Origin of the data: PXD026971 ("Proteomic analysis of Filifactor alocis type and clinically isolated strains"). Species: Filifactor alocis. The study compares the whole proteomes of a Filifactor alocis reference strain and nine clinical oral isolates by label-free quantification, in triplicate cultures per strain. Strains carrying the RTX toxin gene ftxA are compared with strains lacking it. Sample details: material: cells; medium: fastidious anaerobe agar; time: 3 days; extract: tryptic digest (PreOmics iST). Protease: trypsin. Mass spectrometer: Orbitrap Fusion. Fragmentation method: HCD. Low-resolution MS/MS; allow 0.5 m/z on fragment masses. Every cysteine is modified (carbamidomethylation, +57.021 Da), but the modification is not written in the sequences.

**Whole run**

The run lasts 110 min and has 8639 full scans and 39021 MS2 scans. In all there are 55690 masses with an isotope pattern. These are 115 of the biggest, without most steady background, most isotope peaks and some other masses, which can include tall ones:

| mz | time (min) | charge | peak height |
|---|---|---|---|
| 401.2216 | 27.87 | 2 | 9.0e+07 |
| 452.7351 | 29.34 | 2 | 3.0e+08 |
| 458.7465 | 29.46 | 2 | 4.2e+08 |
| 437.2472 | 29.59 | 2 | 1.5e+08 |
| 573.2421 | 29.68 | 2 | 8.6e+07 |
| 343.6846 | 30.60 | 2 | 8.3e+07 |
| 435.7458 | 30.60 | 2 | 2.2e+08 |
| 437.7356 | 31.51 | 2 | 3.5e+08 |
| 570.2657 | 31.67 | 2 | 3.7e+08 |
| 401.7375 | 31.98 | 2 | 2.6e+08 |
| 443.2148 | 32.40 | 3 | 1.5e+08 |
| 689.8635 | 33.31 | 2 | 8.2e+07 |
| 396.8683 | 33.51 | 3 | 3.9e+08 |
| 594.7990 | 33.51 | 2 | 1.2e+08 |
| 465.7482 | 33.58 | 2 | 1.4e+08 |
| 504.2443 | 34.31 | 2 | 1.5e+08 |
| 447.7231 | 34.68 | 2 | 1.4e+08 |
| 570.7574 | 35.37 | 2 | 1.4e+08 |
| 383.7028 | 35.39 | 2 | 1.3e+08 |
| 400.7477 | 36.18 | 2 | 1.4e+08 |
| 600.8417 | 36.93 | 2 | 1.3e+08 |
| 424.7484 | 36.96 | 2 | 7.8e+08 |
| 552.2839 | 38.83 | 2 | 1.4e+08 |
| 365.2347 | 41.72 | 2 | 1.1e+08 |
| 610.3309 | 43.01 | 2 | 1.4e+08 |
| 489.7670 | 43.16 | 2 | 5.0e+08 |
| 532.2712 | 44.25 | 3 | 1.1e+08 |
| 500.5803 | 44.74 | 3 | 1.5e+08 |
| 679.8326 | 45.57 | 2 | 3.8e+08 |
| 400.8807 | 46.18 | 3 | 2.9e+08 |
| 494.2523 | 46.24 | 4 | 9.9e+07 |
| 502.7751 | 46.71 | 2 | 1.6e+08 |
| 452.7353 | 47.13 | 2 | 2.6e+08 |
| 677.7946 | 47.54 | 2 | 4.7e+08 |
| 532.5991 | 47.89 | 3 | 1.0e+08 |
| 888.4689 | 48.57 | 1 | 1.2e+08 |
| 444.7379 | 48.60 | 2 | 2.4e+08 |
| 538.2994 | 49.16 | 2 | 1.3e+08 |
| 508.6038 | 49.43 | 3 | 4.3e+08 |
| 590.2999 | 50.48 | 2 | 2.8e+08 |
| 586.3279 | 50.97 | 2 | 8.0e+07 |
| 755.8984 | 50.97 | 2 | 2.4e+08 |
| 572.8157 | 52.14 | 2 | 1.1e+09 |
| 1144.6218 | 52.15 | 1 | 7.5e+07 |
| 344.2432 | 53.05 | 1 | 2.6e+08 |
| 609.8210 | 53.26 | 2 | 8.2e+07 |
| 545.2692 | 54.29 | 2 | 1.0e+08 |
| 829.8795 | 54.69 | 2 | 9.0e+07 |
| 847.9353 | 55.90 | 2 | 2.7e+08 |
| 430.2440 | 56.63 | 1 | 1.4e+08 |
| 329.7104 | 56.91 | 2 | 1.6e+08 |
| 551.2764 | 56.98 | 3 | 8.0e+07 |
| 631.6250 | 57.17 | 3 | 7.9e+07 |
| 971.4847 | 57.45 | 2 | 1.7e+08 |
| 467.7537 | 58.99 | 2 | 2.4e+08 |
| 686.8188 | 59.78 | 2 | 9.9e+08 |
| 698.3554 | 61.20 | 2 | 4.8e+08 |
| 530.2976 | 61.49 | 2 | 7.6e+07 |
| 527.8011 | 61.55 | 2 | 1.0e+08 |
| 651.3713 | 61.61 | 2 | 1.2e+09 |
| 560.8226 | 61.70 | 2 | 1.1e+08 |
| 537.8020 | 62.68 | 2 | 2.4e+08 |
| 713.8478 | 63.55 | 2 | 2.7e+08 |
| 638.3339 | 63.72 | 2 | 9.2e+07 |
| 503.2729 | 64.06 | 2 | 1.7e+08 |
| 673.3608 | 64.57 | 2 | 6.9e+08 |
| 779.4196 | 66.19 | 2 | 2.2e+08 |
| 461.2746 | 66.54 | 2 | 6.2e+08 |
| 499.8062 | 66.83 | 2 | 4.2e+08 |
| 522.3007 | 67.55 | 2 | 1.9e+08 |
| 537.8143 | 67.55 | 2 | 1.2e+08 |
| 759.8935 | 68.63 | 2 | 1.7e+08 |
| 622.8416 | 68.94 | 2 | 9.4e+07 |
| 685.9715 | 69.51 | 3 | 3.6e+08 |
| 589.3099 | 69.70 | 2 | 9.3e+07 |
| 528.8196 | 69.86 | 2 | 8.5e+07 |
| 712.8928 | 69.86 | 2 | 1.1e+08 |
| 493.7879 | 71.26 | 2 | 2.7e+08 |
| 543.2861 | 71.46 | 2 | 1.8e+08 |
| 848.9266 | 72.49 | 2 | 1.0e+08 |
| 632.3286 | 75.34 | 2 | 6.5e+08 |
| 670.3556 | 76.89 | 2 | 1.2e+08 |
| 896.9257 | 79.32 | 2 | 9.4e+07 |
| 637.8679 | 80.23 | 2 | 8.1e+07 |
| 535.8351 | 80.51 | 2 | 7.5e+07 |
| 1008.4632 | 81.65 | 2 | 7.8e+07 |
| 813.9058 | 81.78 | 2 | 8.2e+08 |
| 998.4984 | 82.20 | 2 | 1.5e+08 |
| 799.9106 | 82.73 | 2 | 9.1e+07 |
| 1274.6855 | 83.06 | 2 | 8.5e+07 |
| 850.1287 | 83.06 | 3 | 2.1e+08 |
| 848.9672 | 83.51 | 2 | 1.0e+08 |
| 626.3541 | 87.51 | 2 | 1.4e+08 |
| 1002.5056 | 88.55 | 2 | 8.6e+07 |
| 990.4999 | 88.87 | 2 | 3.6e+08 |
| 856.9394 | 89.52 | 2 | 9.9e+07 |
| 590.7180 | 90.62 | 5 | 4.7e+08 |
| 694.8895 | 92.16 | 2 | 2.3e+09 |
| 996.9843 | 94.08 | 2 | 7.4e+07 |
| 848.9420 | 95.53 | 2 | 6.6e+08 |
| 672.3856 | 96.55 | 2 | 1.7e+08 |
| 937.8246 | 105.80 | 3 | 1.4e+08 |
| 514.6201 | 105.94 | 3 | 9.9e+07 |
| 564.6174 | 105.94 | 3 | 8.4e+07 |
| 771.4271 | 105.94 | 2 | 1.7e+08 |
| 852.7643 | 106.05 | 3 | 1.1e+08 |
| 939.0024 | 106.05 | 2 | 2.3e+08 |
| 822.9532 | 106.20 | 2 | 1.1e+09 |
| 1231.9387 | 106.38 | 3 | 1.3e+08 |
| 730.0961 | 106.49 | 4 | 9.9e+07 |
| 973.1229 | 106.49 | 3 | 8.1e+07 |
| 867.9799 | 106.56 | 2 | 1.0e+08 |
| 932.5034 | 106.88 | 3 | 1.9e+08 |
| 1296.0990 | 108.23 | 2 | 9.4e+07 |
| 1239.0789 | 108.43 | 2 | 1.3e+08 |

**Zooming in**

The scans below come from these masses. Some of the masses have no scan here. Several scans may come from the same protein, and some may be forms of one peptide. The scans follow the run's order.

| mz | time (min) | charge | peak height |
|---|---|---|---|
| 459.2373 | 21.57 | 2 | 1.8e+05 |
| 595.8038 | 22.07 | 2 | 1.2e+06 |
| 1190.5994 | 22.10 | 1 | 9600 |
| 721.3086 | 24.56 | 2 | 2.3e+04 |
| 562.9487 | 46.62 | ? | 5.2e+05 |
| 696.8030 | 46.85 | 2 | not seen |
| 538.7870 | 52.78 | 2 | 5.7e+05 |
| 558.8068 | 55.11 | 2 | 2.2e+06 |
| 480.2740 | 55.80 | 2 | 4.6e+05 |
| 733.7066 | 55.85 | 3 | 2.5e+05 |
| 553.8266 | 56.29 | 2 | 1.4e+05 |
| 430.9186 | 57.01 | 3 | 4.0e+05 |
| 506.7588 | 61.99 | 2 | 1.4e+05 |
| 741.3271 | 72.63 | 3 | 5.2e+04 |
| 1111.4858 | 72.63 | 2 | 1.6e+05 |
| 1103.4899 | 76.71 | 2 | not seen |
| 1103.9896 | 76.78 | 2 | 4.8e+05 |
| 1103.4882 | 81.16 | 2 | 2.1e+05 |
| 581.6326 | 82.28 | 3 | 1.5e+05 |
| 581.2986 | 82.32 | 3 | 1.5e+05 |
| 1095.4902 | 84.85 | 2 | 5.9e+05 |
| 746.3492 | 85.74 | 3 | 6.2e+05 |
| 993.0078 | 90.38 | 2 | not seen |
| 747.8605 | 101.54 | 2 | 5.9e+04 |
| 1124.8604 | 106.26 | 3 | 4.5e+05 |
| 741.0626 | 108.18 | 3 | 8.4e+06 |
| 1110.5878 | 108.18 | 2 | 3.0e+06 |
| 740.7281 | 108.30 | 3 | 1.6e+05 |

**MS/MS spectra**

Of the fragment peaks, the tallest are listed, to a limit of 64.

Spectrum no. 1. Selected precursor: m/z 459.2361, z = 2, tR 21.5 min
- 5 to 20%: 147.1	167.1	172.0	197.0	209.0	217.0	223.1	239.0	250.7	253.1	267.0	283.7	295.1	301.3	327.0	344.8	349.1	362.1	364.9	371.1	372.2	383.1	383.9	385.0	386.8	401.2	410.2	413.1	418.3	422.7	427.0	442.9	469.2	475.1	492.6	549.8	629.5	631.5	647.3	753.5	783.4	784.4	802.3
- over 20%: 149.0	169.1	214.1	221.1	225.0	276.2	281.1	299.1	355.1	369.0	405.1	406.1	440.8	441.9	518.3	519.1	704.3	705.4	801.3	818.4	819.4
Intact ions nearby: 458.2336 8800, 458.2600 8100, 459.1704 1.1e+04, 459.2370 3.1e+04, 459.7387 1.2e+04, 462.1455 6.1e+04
Fragment assignments: 518.3 y4 | 704.3 y6 | 818.4 y7 | 405.1 y3 | 705.4 y6 isotope | 276.2 y2 | 519.1 y4 isotope | 819.4 y7 isotope | 214.1 b2 | 647.3 y5 | 253.1 b3-H2O
Rank 1: VNGEIETR
Estimated probability: 85%
Protein: S4 domain protein YaaA (yaaA, D6GSU9)

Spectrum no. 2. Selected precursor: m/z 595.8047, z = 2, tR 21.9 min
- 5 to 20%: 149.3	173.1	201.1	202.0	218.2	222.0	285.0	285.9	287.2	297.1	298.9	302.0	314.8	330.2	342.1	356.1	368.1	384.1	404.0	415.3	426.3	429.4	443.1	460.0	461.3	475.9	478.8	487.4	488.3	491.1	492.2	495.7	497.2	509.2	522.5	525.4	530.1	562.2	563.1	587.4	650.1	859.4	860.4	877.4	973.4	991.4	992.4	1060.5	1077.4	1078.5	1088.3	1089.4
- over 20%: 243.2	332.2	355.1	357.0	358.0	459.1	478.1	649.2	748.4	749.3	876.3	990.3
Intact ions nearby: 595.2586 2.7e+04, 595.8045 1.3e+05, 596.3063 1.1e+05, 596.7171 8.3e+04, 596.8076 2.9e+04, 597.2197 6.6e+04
Fragment assignments: 649.2 y7 | 748.4 y8 | 749.3 y8 isotope | 990.3 y10 | 876.3 y9 | 218.2 y2 | 1077.4 y11 | 650.1 y7 isotope | 461.3 y5 | 443.1 b4 | 1078.5 y11 isotope | 404.0 y4 | 201.1 b2 | 562.2 y6 | 991.4 y10 isotope | 314.8 b3 | 1060.5 y11-NH3 | 973.4 b10 | 287.2 a3 | 859.4 y9-NH3 | 297.1 b3-H2O | 173.1 a2 | 525.4 b5-NH3 | 495.7 y10²⁺ | 426.3 b4-NH3 | 415.3 a4 | 877.4 y9 isotope
Rank 1: LSNQVSTGGEAK
Estimated probability: 99%
Protein: S4 domain protein YaaA (yaaA, D6GSU9)

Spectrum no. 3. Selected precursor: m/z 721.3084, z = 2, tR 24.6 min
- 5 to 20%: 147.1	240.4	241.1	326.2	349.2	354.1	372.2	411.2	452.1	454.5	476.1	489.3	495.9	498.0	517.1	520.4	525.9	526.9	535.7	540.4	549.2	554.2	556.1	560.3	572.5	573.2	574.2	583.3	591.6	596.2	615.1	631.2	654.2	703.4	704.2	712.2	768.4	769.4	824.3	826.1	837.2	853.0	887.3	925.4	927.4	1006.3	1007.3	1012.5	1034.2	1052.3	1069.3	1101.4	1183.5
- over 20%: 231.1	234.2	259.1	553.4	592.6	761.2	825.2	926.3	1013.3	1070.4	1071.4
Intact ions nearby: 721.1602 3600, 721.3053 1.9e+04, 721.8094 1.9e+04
Fragment assignments: 259.1 b2 | 1070.4 y11 | 825.2 y8 | 926.3 y9 | 1013.3 y10 | 231.1 a2 | 1071.4 y11 isotope | 553.4 y5 | 234.2 y2 | 411.2 b4-H2O | 535.7 y11²⁺ | 354.1 b3-H2O | 241.1 b2-H2O | 349.2 y3 | 372.2 b3 | 927.4 y9 isotope | 1183.5 y12 | 147.1 y1 | 768.4 y7 | 654.2 y6 | 554.2 y5 isotope | 712.2 precursor-H2O²⁺ | 826.1 y8 isotope
Rank 1: EEIGSTGNTGM[Oxidation]N[Deamidated]SK
Estimated probability: 99%
Protein: M18 family aminopeptidase (HMPREF0389_00449, D6GS92)

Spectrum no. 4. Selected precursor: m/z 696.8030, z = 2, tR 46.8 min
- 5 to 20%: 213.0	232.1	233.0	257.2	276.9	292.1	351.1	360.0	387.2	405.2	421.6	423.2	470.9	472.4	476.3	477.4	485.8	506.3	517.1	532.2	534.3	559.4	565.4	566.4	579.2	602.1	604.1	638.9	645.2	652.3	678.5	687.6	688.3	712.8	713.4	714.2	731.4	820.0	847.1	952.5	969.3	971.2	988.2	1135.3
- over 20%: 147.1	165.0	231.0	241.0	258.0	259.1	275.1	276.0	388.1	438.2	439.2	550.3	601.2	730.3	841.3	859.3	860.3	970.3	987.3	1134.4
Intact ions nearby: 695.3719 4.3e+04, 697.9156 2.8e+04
Fragment assignments: 859.3 y6 | 259.1 b2 | 258.0 y2-NH3 | 438.2 y3 | 231.0 a2 | 601.2 y4 | 987.3 y7 | 1134.4 y8 | 970.3 y7-NH3 | 147.1 y1 | 730.3 y5 | 388.1 b3-H2O | 241.0 b2-H2O | 439.2 y3 isotope | 860.3 y6 isotope | 275.1 y2 | 971.2 y7-NH3 isotope | 687.6 precursor-H2O²⁺ | 1135.3 y8 isotope | 534.3 b4 | 517.1 b4-NH3 | 988.2 y7 isotope | 602.1 y4 isotope | 257.2 y2-H2O | 731.4 y5 isotope | 645.2 b5-H2O
Rank 1: EEFQEEYYQK
Estimated probability: 99%
Protein: Uracil-DNA glycosylase (ung, D6GR93)

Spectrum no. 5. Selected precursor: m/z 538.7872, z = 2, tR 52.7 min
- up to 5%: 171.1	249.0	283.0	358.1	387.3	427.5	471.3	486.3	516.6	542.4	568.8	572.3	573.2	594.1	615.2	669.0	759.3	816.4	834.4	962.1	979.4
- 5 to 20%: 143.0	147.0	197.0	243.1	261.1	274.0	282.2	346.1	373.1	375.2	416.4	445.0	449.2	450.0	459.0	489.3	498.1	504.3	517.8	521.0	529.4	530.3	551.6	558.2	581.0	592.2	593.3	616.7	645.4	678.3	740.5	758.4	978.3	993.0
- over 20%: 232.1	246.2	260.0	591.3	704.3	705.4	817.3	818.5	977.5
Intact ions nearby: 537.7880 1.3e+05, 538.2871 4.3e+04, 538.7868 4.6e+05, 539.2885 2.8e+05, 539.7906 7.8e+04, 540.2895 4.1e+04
Fragment assignments: 817.3 y7 | 260.0 b2 | 704.3 y6 | 818.5 y7 isotope | 591.3 y5 | 246.2 y2 | 977.5 y8 | 705.4 y6 isotope | 232.1 a2 | 243.1 b2-NH3 | 978.3 y8 isotope | 592.2 y5 isotope | 147.0 y1 | 373.1 b3 | 489.3 y8²⁺ | 375.2 y3 | 504.3 y4 | 358.1 y3-NH3
Rank 1: VCILSEEVK
Estimated probability: 99%
Protein: S4 domain protein YaaA (yaaA, D6GSU9)

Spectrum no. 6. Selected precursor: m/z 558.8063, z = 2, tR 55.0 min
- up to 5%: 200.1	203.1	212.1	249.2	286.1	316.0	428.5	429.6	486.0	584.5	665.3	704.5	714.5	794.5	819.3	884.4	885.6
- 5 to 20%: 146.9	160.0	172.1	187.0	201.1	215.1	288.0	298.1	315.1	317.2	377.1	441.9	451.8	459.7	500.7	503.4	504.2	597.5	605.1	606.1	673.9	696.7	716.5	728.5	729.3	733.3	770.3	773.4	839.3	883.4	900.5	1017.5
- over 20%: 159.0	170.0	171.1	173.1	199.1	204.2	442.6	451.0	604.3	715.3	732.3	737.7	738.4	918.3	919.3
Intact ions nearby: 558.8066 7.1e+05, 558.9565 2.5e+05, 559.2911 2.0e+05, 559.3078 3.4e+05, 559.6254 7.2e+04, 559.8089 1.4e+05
Fragment assignments: 918.3 y8 | 171.1 a2 | 604.3 y6 | 159.0 Imm-W | 919.3 y8 isotope | 732.3 y7 | 199.1 b2 | 204.2 y2 | 503.4 y5 | 605.1 y6 isotope | 317.2 y3 | 459.7 y8²⁺ | 733.3 y7 isotope | 1017.5 y9 | 146.9 y1 | 187.0 y2-NH3 | 504.2 y5 isotope | 900.5 y8-H2O
Rank 1: VVWQTGELGK
Estimated probability: 99%
Protein: M18 family aminopeptidase (HMPREF0389_00449, D6GS92)

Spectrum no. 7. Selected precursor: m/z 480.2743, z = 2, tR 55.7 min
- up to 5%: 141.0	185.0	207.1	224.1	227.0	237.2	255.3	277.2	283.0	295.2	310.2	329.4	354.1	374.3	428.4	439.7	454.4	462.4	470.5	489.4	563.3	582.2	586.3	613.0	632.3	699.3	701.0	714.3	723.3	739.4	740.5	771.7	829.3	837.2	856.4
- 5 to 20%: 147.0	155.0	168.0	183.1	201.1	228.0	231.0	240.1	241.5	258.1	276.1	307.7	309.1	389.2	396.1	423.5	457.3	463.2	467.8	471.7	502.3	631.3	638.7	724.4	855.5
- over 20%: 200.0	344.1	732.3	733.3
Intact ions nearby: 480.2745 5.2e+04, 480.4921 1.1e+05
Fragment assignments: 200.0 a2 | 732.3 y6 | 733.3 y6 isotope | 276.1 y2 | 258.1 y2-H2O | 147.0 y1 | 228.0 b2 | 631.3 y5 | 502.3 y4 | 389.2 y3 | 632.3 y5 isotope | 714.3 y6-H2O
Rank 1: NITELIEK
Estimated probability: 99%
Protein: SMI1 / KNR4 family protein (HMPREF0389_00620, D6GPJ9)

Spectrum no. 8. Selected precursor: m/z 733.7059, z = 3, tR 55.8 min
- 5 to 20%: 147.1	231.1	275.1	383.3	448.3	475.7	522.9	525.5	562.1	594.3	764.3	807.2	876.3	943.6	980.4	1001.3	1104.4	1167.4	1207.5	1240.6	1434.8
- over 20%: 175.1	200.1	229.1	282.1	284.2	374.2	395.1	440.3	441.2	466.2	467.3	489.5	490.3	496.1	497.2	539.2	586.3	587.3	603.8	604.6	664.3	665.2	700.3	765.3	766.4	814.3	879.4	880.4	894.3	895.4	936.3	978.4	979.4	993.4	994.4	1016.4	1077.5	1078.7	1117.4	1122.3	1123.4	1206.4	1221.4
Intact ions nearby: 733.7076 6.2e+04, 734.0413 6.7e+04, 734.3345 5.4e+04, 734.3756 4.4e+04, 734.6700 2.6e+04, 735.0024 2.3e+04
Fragment assignments: -
Rank 1: unassigned

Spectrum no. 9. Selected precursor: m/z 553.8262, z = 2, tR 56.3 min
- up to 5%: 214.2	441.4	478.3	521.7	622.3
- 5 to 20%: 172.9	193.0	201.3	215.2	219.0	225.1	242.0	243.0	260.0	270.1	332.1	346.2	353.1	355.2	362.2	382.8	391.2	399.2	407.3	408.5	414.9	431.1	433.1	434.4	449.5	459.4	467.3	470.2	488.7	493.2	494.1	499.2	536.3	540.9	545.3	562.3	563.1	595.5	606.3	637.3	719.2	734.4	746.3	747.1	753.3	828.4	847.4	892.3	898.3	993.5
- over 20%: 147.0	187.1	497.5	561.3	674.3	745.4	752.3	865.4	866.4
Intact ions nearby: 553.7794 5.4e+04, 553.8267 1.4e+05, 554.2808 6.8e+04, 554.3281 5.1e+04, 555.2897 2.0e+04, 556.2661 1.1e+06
Fragment assignments: 865.4 y7 | 497.5 y8²⁺ | 866.4 y7 isotope | 752.3 y6 | 147.0 y1 | 242.0 b2 | 637.3 y5 | 993.5 y8 | 433.1 y7²⁺ | 847.4 b7 | 355.2 b3 | 470.2 b4 | 536.3 y4 | 407.3 y3 | 753.3 y6 isotope | 225.1 b2-NH3 | 260.0 y2 | 734.4 y6-H2O | 214.2 a2
Rank 1: IKIDTEFIK
Estimated probability: 99%
Protein: S4 domain protein YaaA (yaaA, D6GSU9)

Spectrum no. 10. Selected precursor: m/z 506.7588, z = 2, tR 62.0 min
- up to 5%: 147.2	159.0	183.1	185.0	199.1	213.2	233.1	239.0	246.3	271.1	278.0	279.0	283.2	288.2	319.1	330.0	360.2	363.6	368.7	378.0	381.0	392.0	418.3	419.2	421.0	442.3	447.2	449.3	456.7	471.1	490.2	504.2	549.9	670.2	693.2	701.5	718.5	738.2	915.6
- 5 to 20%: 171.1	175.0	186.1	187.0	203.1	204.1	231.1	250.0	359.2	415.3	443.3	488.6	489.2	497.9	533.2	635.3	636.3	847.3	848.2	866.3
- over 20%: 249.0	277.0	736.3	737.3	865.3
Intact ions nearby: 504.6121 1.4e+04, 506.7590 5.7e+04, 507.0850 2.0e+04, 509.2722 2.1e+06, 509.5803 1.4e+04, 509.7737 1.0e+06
Fragment assignments: 736.3 y6 | 249.0 a2 | 737.3 y6 isotope | 277.0 b2 | 865.3 y7 | 635.3 y5 | 847.3 y7-H2O | 359.2 y3 | 497.9 precursor-H2O²⁺ | 175.0 y1 | 848.2 y7-H2O isotope | 866.3 y7 isotope | 288.2 y2 | 271.1 y2-NH3
Rank 1: FETEFAIR
Estimated probability: 99%
Protein: SMI1 / KNR4 family protein (HMPREF0389_00620, D6GPJ9)

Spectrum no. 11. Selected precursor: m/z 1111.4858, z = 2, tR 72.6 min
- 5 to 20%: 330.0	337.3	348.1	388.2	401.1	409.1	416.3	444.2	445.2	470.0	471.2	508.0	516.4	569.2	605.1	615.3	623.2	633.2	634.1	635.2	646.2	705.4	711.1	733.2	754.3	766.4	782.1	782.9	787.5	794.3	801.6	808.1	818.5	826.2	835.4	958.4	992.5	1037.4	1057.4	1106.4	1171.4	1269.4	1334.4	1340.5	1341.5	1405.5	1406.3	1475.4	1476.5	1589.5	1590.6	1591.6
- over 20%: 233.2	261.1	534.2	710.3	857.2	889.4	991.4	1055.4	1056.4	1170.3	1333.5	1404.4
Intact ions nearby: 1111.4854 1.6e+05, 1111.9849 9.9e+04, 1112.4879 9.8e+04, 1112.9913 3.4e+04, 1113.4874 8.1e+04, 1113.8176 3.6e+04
Fragment assignments: 1055.4 y9 | 1056.4 y9 isotope | 1170.3 y10 | 233.2 a2 | 261.1 b2 | 1333.5 y11 | 534.2 b5 | 857.2 y7 | 1404.4 y12 | 710.3 y6 | 889.4 b9 | 508.0 y4 | 1589.5 y14 | 1171.4 y10 isotope | 348.1 b3 | 1334.4 y11 isotope | 633.2 b6 | 1405.5 y12 isotope | 1037.4 y9-H2O | 818.5 b8 | 615.3 b6-H2O | 605.1 a6 or y5-H2O | 409.1 y3 | 1590.6 y14 isotope | 1475.4 y13 | 623.2 y5 | 330.0 b3-H2O | 401.1 b4-H2O | 958.4 y8
Rank 1: M[Oxidation]LSADVNAAYDPTFSDVM[Oxidation]DK
Estimated probability: 99%
Protein: M18 family aminopeptidase (HMPREF0389_00449, D6GS92)

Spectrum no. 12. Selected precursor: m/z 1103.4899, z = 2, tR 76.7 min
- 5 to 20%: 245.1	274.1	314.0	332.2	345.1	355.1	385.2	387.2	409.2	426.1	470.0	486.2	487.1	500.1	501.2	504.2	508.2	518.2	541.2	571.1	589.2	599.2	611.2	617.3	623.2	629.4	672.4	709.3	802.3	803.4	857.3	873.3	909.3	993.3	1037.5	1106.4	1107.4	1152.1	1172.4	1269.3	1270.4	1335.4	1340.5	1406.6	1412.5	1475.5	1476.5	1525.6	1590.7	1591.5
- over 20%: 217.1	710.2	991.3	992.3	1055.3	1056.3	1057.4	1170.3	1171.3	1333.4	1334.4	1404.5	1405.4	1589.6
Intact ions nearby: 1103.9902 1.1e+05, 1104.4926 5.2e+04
Relative to scan 11, this peptide measures about 15.99 Da lighter. Shared peaks include that scan's y6, y7, y9, y10, y11, y12, y13 and y14. Shifted by that mass: scan 11's b2 to 245.1, b3 to 332.2, b5 to 518.2, b6 to 617.3, b8 to 802.3.
Fragment assignments: 1055.3 y9 | 1056.3 y9 isotope | 1333.4 y11 | 1170.3 y10 | 1171.3 y10 isotope | 1404.5 y12 | 1405.4 y12 isotope | 1334.4 y11 isotope | 710.2 y6 | 217.1 a2 | 1589.6 y14 | 518.2 b5 | 617.3 b6 | 1590.7 y14 isotope | 508.2 y4 | 599.2 b6-H2O | 245.1 b2 | 500.1 b5-H2O | 409.2 y3 | 857.3 y7 | 1475.5 y13 | 802.3 b8 | 589.2 a6 | 623.2 y5 | 873.3 b9 | 1476.5 y13 isotope | 385.2 b4-H2O | 314.0 b3-H2O | 332.2 b3
Rank 1: MLSADVNAAYDPTFSDVM[Oxidation]DK
Estimated probability: 99%
Protein: M18 family aminopeptidase (HMPREF0389_00449, D6GS92)

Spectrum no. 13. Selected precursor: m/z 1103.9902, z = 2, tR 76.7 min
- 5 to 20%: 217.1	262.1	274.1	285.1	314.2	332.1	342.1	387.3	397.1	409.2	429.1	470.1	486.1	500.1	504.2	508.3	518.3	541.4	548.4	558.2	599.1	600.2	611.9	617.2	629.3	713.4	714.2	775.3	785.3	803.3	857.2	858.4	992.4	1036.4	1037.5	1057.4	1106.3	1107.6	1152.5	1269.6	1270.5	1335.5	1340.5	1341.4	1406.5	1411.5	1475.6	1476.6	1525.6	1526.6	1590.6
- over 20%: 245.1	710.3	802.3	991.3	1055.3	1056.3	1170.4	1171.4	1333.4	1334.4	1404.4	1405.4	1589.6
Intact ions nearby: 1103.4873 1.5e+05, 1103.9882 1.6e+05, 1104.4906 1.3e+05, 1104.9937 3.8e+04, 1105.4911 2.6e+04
Fragment assignments: 1055.3 y9 | 1056.3 y9 isotope | 1404.4 y12 | 1333.4 y11 | 1170.4 y10 | 1334.4 y11 isotope | 1171.4 y10 isotope | 1589.6 y14 | 802.3 b8 | 245.1 b2 | 710.3 y6 | 1405.4 y12 isotope | 314.2 b3-H2O | 217.1 a2 | 518.3 b5 | 500.1 b5-H2O | 857.2 y7 | 1475.6 y13 | 617.2 b6 | 1590.6 y14 isotope | 803.3 b8 isotope | 599.1 b6-H2O | 1152.5 y10-H2O | 1476.6 y13 isotope | 409.2 y3 | 332.1 b3 | 262.1 y2 | 785.3 b8-NH3 | 1036.4 b10 | 508.3 y4 | 714.2 b7-NH3 | 713.4 b7-H2O
Rank 1: MLSADVNAAYDPTFSDVM[Oxidation]DK at M+1
Estimated probability: 99%
Protein: M18 family aminopeptidase (HMPREF0389_00449, D6GS92)

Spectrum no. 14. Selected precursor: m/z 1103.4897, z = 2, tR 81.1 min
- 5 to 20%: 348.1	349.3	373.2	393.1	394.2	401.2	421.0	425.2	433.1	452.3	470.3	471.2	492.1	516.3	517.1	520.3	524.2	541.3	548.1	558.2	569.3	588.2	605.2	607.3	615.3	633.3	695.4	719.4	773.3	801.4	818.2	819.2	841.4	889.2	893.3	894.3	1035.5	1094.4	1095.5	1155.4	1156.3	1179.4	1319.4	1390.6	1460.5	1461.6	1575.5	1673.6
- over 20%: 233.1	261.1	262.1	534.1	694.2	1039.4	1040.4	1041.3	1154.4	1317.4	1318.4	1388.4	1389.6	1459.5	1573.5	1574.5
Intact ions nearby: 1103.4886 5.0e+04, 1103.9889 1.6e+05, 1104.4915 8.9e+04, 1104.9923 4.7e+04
Against scan 11, the neutral mass is about 15.99 Da lighter. Recurring here: that scan's b2, b3, b5, b6, b8 and b9. Moved by the same mass: that scan's y3 to 393.1, y4 to 492.1, y5 to 607.3, y6 to 694.2, y7 to 841.4.
Fragment assignments: 1039.4 y9 | 1040.4 y9 isotope | 261.1 b2 | 1154.4 y10 | 233.1 a2 | 1388.4 y12 | 1389.6 y12 isotope | 694.2 y6 | 1317.4 y11 | 1459.5 y13 | 1574.5 y14 isotope | 1573.5 y14 | 1318.4 y11 isotope | 534.1 b5 | 633.3 b6 | 615.3 b6-H2O | 1155.4 y10 isotope | 348.1 b3 | 393.1 y3 | 492.1 y4 | 818.2 b8 | 605.2 a6 | 889.2 b9 | 841.4 y7 | 1460.5 y13 isotope | 607.3 y5 | 801.4 b8-NH3 | 1094.4 precursor-H2O²⁺ | 695.4 y6 isotope | 819.2 b8 isotope | 1035.5 b10-NH3
Rank 1: M[Oxidation]LSADVNAAYDPTFSDVMDK
Estimated probability: 99%
Protein: M18 family aminopeptidase (HMPREF0389_00449, D6GS92)

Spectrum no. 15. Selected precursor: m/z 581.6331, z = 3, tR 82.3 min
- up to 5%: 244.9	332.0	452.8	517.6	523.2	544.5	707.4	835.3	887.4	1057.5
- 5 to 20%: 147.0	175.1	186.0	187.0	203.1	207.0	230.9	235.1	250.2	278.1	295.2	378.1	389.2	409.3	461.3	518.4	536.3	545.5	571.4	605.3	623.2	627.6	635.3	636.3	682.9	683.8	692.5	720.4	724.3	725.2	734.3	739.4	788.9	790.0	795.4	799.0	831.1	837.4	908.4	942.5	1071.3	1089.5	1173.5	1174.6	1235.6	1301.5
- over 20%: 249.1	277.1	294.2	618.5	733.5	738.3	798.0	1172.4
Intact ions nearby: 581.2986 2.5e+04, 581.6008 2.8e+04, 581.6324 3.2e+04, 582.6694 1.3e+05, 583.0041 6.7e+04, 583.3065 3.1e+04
Fragment assignments: 733.5 y12²⁺ | 249.1 a2 | 294.2 y2 | 798.0 y13²⁺ | 618.5 y10²⁺ | 277.1 b2 | 788.9 y13-H2O²⁺ | 147.0 y1 | 682.9 y11²⁺ | 536.3 y9-NH3²⁺ or y9-H2O²⁺ | 1089.5 b9-H2O | 378.1 b3 | 409.3 y3 | 635.3 y5 | 1235.6 y10 | 887.4 y7-NH3 | 452.8 y7²⁺
Rank 1: FETEFAIRLPEDFK at M+1
Estimated probability: 99%
Protein: SMI1 / KNR4 family protein (HMPREF0389_00620, D6GPJ9)

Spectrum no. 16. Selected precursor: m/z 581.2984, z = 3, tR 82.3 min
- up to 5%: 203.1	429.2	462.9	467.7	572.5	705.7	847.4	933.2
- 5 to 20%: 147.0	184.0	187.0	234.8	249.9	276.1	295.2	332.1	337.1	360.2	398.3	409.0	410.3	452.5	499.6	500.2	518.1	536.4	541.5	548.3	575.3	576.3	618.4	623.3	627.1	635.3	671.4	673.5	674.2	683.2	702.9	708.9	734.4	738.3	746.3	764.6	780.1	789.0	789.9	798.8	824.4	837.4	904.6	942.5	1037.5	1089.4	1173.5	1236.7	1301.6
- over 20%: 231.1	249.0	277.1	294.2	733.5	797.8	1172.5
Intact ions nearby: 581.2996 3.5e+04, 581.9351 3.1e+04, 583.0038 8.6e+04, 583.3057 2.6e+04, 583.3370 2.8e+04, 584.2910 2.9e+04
Fragment assignments: 733.5 y12²⁺ | 294.2 y2 | 797.8 y13²⁺ | 249.0 a2 | 277.1 b2 or y2-NH3 | 618.4 y10²⁺ | 789.0 y13-H2O²⁺ | 683.2 y11²⁺ | 147.0 y1 | 409.0 y3 | 276.1 y2-H2O | 1089.4 b9-H2O | 452.5 y7²⁺ | 635.3 y5 | 904.6 y7 | 360.2 b3-H2O
Rank 1: FETEFAIRLPEDFK
Estimated probability: 99%
Protein: SMI1 / KNR4 family protein (HMPREF0389_00620, D6GPJ9)

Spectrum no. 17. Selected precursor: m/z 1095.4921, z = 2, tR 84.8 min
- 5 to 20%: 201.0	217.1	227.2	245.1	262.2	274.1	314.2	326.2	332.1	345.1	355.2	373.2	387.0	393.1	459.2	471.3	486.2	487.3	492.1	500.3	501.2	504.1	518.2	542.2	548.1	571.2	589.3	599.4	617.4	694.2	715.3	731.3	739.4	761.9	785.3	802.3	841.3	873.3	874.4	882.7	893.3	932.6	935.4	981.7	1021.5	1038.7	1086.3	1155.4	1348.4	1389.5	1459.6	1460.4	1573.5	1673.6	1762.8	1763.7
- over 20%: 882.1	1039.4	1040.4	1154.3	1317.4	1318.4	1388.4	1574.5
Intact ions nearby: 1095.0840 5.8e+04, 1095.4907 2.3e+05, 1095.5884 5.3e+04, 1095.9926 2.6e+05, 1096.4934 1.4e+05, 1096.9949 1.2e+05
Against scan 14, the neutral mass is about 16.00 Da lighter. Shared peaks include that scan's y6, y7, y9, y10, y11, y12, y13 and y14. Shifted by that mass: scan 14's b2 to 245.1, b3 to 332.1, b5 to 518.2, b6 to 617.4, b8 to 802.3.
Fragment assignments: 1039.4 y9 | 1317.4 y11 | 1154.3 y10 | 1040.4 y9 isotope | 1388.4 y12 | 1318.4 y11 isotope | 1574.5 y14 isotope | 1573.5 y14 | 1459.6 y13 | 217.1 a2 | 1155.4 y10 isotope | 1389.5 y12 isotope | 873.3 b9 | 694.2 y6 | 245.1 b2 | 518.2 b5 | 227.2 b2-H2O | 314.2 b3-H2O | 1460.4 y13 isotope | 332.1 b3 | 589.3 a6 | 393.1 y3 | 617.4 b6 | 802.3 b8 | 492.1 y4 | 841.3 y7 | 599.4 b6-H2O | 262.2 y2 | 731.3 b7 | 1086.3 precursor-H2O²⁺ | 874.4 b9 isotope | 785.3 b8-NH3
Rank 1: MLSADVNAAYDPTFSDVMDK
Estimated probability: 99%
Protein: M18 family aminopeptidase (HMPREF0389_00449, D6GS92)

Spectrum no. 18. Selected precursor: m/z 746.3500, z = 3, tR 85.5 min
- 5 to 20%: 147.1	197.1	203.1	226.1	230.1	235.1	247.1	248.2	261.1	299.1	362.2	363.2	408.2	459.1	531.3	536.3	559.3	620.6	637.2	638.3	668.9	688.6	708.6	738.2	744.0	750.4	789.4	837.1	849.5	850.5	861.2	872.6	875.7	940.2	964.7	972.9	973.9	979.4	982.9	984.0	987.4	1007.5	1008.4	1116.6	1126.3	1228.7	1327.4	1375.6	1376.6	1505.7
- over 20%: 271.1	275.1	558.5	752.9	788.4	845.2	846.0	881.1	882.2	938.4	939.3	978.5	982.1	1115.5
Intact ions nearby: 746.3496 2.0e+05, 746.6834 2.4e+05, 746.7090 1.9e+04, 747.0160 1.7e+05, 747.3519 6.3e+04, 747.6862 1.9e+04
Fragment assignments: 982.1 y17²⁺ | 881.1 y15²⁺ | 938.4 y16²⁺ | 275.1 b3 | 788.4 y13²⁺ | 978.5 y8 | 1115.5 y9 | 752.9 y12²⁺ | 845.2 b9-NH3 or y14²⁺ | 261.1 y2 | 637.2 y5 | 1375.6 y11 | 972.9 y17-H2O²⁺ | 147.1 y1 | 1116.6 y9 isotope | 247.1 a3 | 979.4 y8 isotope | 750.4 y6 | 708.6 y18³⁺ | 408.2 y3 | 688.6 y11²⁺ | 1376.6 y11 isotope | 536.3 y4 | 459.1 b5-H2O or y11³⁺ | 1228.7 y10 | 638.3 y5 isotope | 849.5 y7 | 362.2 b4
Rank 1: GGCSDANAEFLHEVITQFNK
Estimated probability: 99%
Protein: M18 family aminopeptidase (HMPREF0389_00449, D6GS92)

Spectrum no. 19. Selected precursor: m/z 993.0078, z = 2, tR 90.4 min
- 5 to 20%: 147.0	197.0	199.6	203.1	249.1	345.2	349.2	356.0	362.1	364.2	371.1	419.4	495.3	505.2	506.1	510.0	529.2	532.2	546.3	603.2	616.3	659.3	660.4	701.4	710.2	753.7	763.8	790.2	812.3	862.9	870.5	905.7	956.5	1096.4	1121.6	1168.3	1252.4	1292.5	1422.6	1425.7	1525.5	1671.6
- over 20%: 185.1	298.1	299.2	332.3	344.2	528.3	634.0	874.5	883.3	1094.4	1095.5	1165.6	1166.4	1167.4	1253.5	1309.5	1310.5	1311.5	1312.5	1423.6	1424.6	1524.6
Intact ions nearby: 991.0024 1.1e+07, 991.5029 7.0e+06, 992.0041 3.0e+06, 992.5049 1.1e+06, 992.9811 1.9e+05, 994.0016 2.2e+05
Fragment assignments: -
Rank 1: no reliable match

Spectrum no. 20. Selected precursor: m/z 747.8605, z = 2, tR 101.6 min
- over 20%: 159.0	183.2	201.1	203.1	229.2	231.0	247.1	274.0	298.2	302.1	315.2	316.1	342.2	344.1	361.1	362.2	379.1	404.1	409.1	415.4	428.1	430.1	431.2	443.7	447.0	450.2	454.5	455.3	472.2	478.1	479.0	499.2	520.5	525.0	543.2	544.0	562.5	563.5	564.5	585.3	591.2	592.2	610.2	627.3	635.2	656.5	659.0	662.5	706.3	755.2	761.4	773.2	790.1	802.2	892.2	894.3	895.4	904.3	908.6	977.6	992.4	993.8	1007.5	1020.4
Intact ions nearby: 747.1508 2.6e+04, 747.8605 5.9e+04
Fragment assignments: 247.1 y2 | 478.1 b4 | 379.1 b3 | 361.1 b3-H2O | 706.3 b6 | 1020.4 b8 | 159.0 Imm-W | 591.2 b5 | 904.3 y7
Rank 1: YSQVIDWQIDDI
Estimated probability: 99%
Protein: Uracil-DNA glycosylase (ung, D6GR93)

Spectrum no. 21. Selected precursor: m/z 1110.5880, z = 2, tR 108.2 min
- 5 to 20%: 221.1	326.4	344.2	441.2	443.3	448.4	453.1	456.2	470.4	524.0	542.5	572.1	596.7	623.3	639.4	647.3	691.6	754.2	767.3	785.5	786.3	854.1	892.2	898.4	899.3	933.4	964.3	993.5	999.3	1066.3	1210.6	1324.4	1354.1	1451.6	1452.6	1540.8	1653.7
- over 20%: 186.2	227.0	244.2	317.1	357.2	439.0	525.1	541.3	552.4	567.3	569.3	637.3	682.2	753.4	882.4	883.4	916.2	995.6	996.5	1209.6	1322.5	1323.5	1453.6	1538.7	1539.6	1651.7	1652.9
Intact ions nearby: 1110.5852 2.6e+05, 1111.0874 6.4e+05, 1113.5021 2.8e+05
Fragment assignments: 1651.7 y15 | 1209.6 y11 | 753.4 y7 | 1538.7 y14 | 569.3 b5 | 682.2 b6 | 1322.5 y12 | 227.0 b2 | 1652.9 y15 isotope | 541.3 a5 | 317.1 y3 | 567.3 y5 | 995.6 y9 | 882.4 y8 | 1451.6 y13 | 898.4 b8 | 993.5 b9-H2O | 1210.6 y11 isotope | 1452.6 y13 isotope | 933.4 y17²⁺ | 754.2 y7 isotope | 453.1 b4-NH3
Rank 1: LLENVISELVDLEGEYSGLK
Estimated probability: 99%
Protein: M18 family aminopeptidase (HMPREF0389_00449, D6GS92)

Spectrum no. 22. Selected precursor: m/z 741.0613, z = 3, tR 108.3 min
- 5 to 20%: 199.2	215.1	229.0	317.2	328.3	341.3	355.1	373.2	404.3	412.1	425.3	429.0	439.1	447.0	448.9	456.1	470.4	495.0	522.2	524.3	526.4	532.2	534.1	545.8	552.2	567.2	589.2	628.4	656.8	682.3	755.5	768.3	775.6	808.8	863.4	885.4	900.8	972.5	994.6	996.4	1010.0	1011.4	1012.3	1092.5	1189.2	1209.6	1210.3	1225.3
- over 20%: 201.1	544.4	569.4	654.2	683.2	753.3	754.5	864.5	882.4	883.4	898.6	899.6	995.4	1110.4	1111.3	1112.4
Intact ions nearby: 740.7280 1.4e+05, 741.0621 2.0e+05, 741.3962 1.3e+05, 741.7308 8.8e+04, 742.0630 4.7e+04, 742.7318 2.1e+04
Fragment assignments: 753.3 y7 | 1110.4 y10 | 882.4 y8 | 754.5 y7 isotope | 898.6 b8 | 995.4 y9 | 899.6 b8 isotope | 569.4 b5 | 1011.4 b9 | 996.4 y9 isotope | 567.2 y5 | 552.2 b5-NH3 | 317.2 y3 | 199.2 a2 | 1209.6 y11 | 682.3 b6 | 404.3 y4
Rank 1: LLENVISELVDLEGEYSGLK at M+1
Estimated probability: 99%
Protein: M18 family aminopeptidase (HMPREF0389_00449, D6GS92)

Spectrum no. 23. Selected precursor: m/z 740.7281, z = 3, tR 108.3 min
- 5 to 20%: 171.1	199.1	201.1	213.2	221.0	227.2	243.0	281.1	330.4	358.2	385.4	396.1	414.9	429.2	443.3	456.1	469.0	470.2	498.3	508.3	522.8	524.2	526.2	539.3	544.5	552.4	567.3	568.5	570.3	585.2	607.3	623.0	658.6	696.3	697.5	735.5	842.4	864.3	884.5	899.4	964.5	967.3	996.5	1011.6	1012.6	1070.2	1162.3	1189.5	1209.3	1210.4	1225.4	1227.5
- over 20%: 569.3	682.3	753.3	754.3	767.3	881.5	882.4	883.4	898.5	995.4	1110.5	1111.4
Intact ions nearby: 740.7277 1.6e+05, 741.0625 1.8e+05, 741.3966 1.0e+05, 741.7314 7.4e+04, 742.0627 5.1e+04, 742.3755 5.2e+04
Same neutral mass as scan 21, in a different charge state and at about the same time. The peaks in common include that scan's b5, b6, b8, y5, y7, y8, y9 and y11.
Fragment assignments: 753.3 y7 | 1110.5 y10 or b10 | 882.4 y8 | 898.5 b8 | 883.4 y8 isotope | 754.3 y7 isotope | 995.4 y9 | 881.5 b8-NH3 | 569.3 b5 | 682.3 b6 | 498.3 y9²⁺ | 899.4 b8 isotope | 864.3 y8-H2O | 243.0 y2-NH3 | 996.5 y9 isotope | 567.3 y5 | 570.3 b5 isotope | 1225.4 b11 | 199.1 a2 | 470.2 b4 | 1209.3 y11 | 1011.6 b9 | 227.2 b2 | 696.3 y6
Rank 1: LLENVISELVDLEGEYSGLK
Estimated probability: 99%
Protein: M18 family aminopeptidase (HMPREF0389_00449, D6GS92)

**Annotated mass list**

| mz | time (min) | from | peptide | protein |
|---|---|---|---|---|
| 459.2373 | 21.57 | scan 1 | VNGEIETR | yaaA |
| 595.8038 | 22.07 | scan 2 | LSNQVSTGGEAK | yaaA |
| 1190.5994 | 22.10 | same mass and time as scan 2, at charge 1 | LSNQVSTGGEAK | yaaA |
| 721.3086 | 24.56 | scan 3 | EEIGSTGNTGM[Oxidation]N[Deamidated]SK | M18 family aminopeptidase (D6GS92) |
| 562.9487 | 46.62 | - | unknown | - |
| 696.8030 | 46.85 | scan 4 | EEFQEEYYQK | ung |
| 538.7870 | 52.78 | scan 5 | VCILSEEVK | yaaA |
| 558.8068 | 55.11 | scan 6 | VVWQTGELGK | M18 family aminopeptidase (D6GS92) |
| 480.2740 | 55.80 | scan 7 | NITELIEK | SMI1 / KNR4 family protein (D6GPJ9) |
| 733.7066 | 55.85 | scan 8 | unknown | - |
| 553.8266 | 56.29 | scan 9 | IKIDTEFIK | yaaA |
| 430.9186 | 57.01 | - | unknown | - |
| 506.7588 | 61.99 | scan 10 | FETEFAIR | SMI1 / KNR4 family protein (D6GPJ9) |
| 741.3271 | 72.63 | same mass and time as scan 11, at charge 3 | M[Oxidation]LSADVNAAYDPTFSDVM[Oxidation]DK | M18 family aminopeptidase (D6GS92) |
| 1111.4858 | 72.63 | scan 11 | M[Oxidation]LSADVNAAYDPTFSDVM[Oxidation]DK | M18 family aminopeptidase (D6GS92) |
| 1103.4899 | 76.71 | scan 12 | MLSADVNAAYDPTFSDVM[Oxidation]DK | M18 family aminopeptidase (D6GS92) |
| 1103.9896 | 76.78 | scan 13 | MLSADVNAAYDPTFSDVM[Oxidation]DK at M+1 | M18 family aminopeptidase (D6GS92) |
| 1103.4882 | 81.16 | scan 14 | M[Oxidation]LSADVNAAYDPTFSDVMDK | M18 family aminopeptidase (D6GS92) |
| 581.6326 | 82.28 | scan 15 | FETEFAIRLPEDFK at M+1 | SMI1 / KNR4 family protein (D6GPJ9) |
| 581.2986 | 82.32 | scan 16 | FETEFAIRLPEDFK | SMI1 / KNR4 family protein (D6GPJ9) |
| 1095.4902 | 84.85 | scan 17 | MLSADVNAAYDPTFSDVMDK | M18 family aminopeptidase (D6GS92) |
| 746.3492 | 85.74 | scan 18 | GGCSDANAEFLHEVITQFNK | M18 family aminopeptidase (D6GS92) |
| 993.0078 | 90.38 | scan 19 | unknown | - |
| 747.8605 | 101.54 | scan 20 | YSQVIDWQIDDI | ung |
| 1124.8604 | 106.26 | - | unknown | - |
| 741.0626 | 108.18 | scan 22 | LLENVISELVDLEGEYSGLK at M+1 | M18 family aminopeptidase (D6GS92) |
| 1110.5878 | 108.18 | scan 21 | LLENVISELVDLEGEYSGLK | M18 family aminopeptidase (D6GS92) |
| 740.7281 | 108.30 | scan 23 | LLENVISELVDLEGEYSGLK | M18 family aminopeptidase (D6GS92) |

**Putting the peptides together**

- Scans 1, 2, 5 and 9: 4 peptides of S4 domain protein YaaA (yaaA, D6GSU9). These scans cover residues 6-14 and 21-49 of its 70 residues.
- Scans 3, 6, 11, 12, 13, 14, 17, 18, 21, 22 and 23: 5 peptides of M18 family aminopeptidase (HMPREF0389_00449, D6GS92). These scans cover residues 286-319, 329-348, 370-389 and 392-401 of its 455 residues.
- Scans 4 and 20: 2 peptides of Uracil-DNA glycosylase (ung, D6GR93). These scans cover residues 14-23 and 213-224 of its 224 residues.
- Scans 7, 10, 15 and 16: 3 peptides of SMI1 / KNR4 family protein (HMPREF0389_00620, D6GPJ9). These scans cover residues 49-62 and 182-189 of its 194 residues.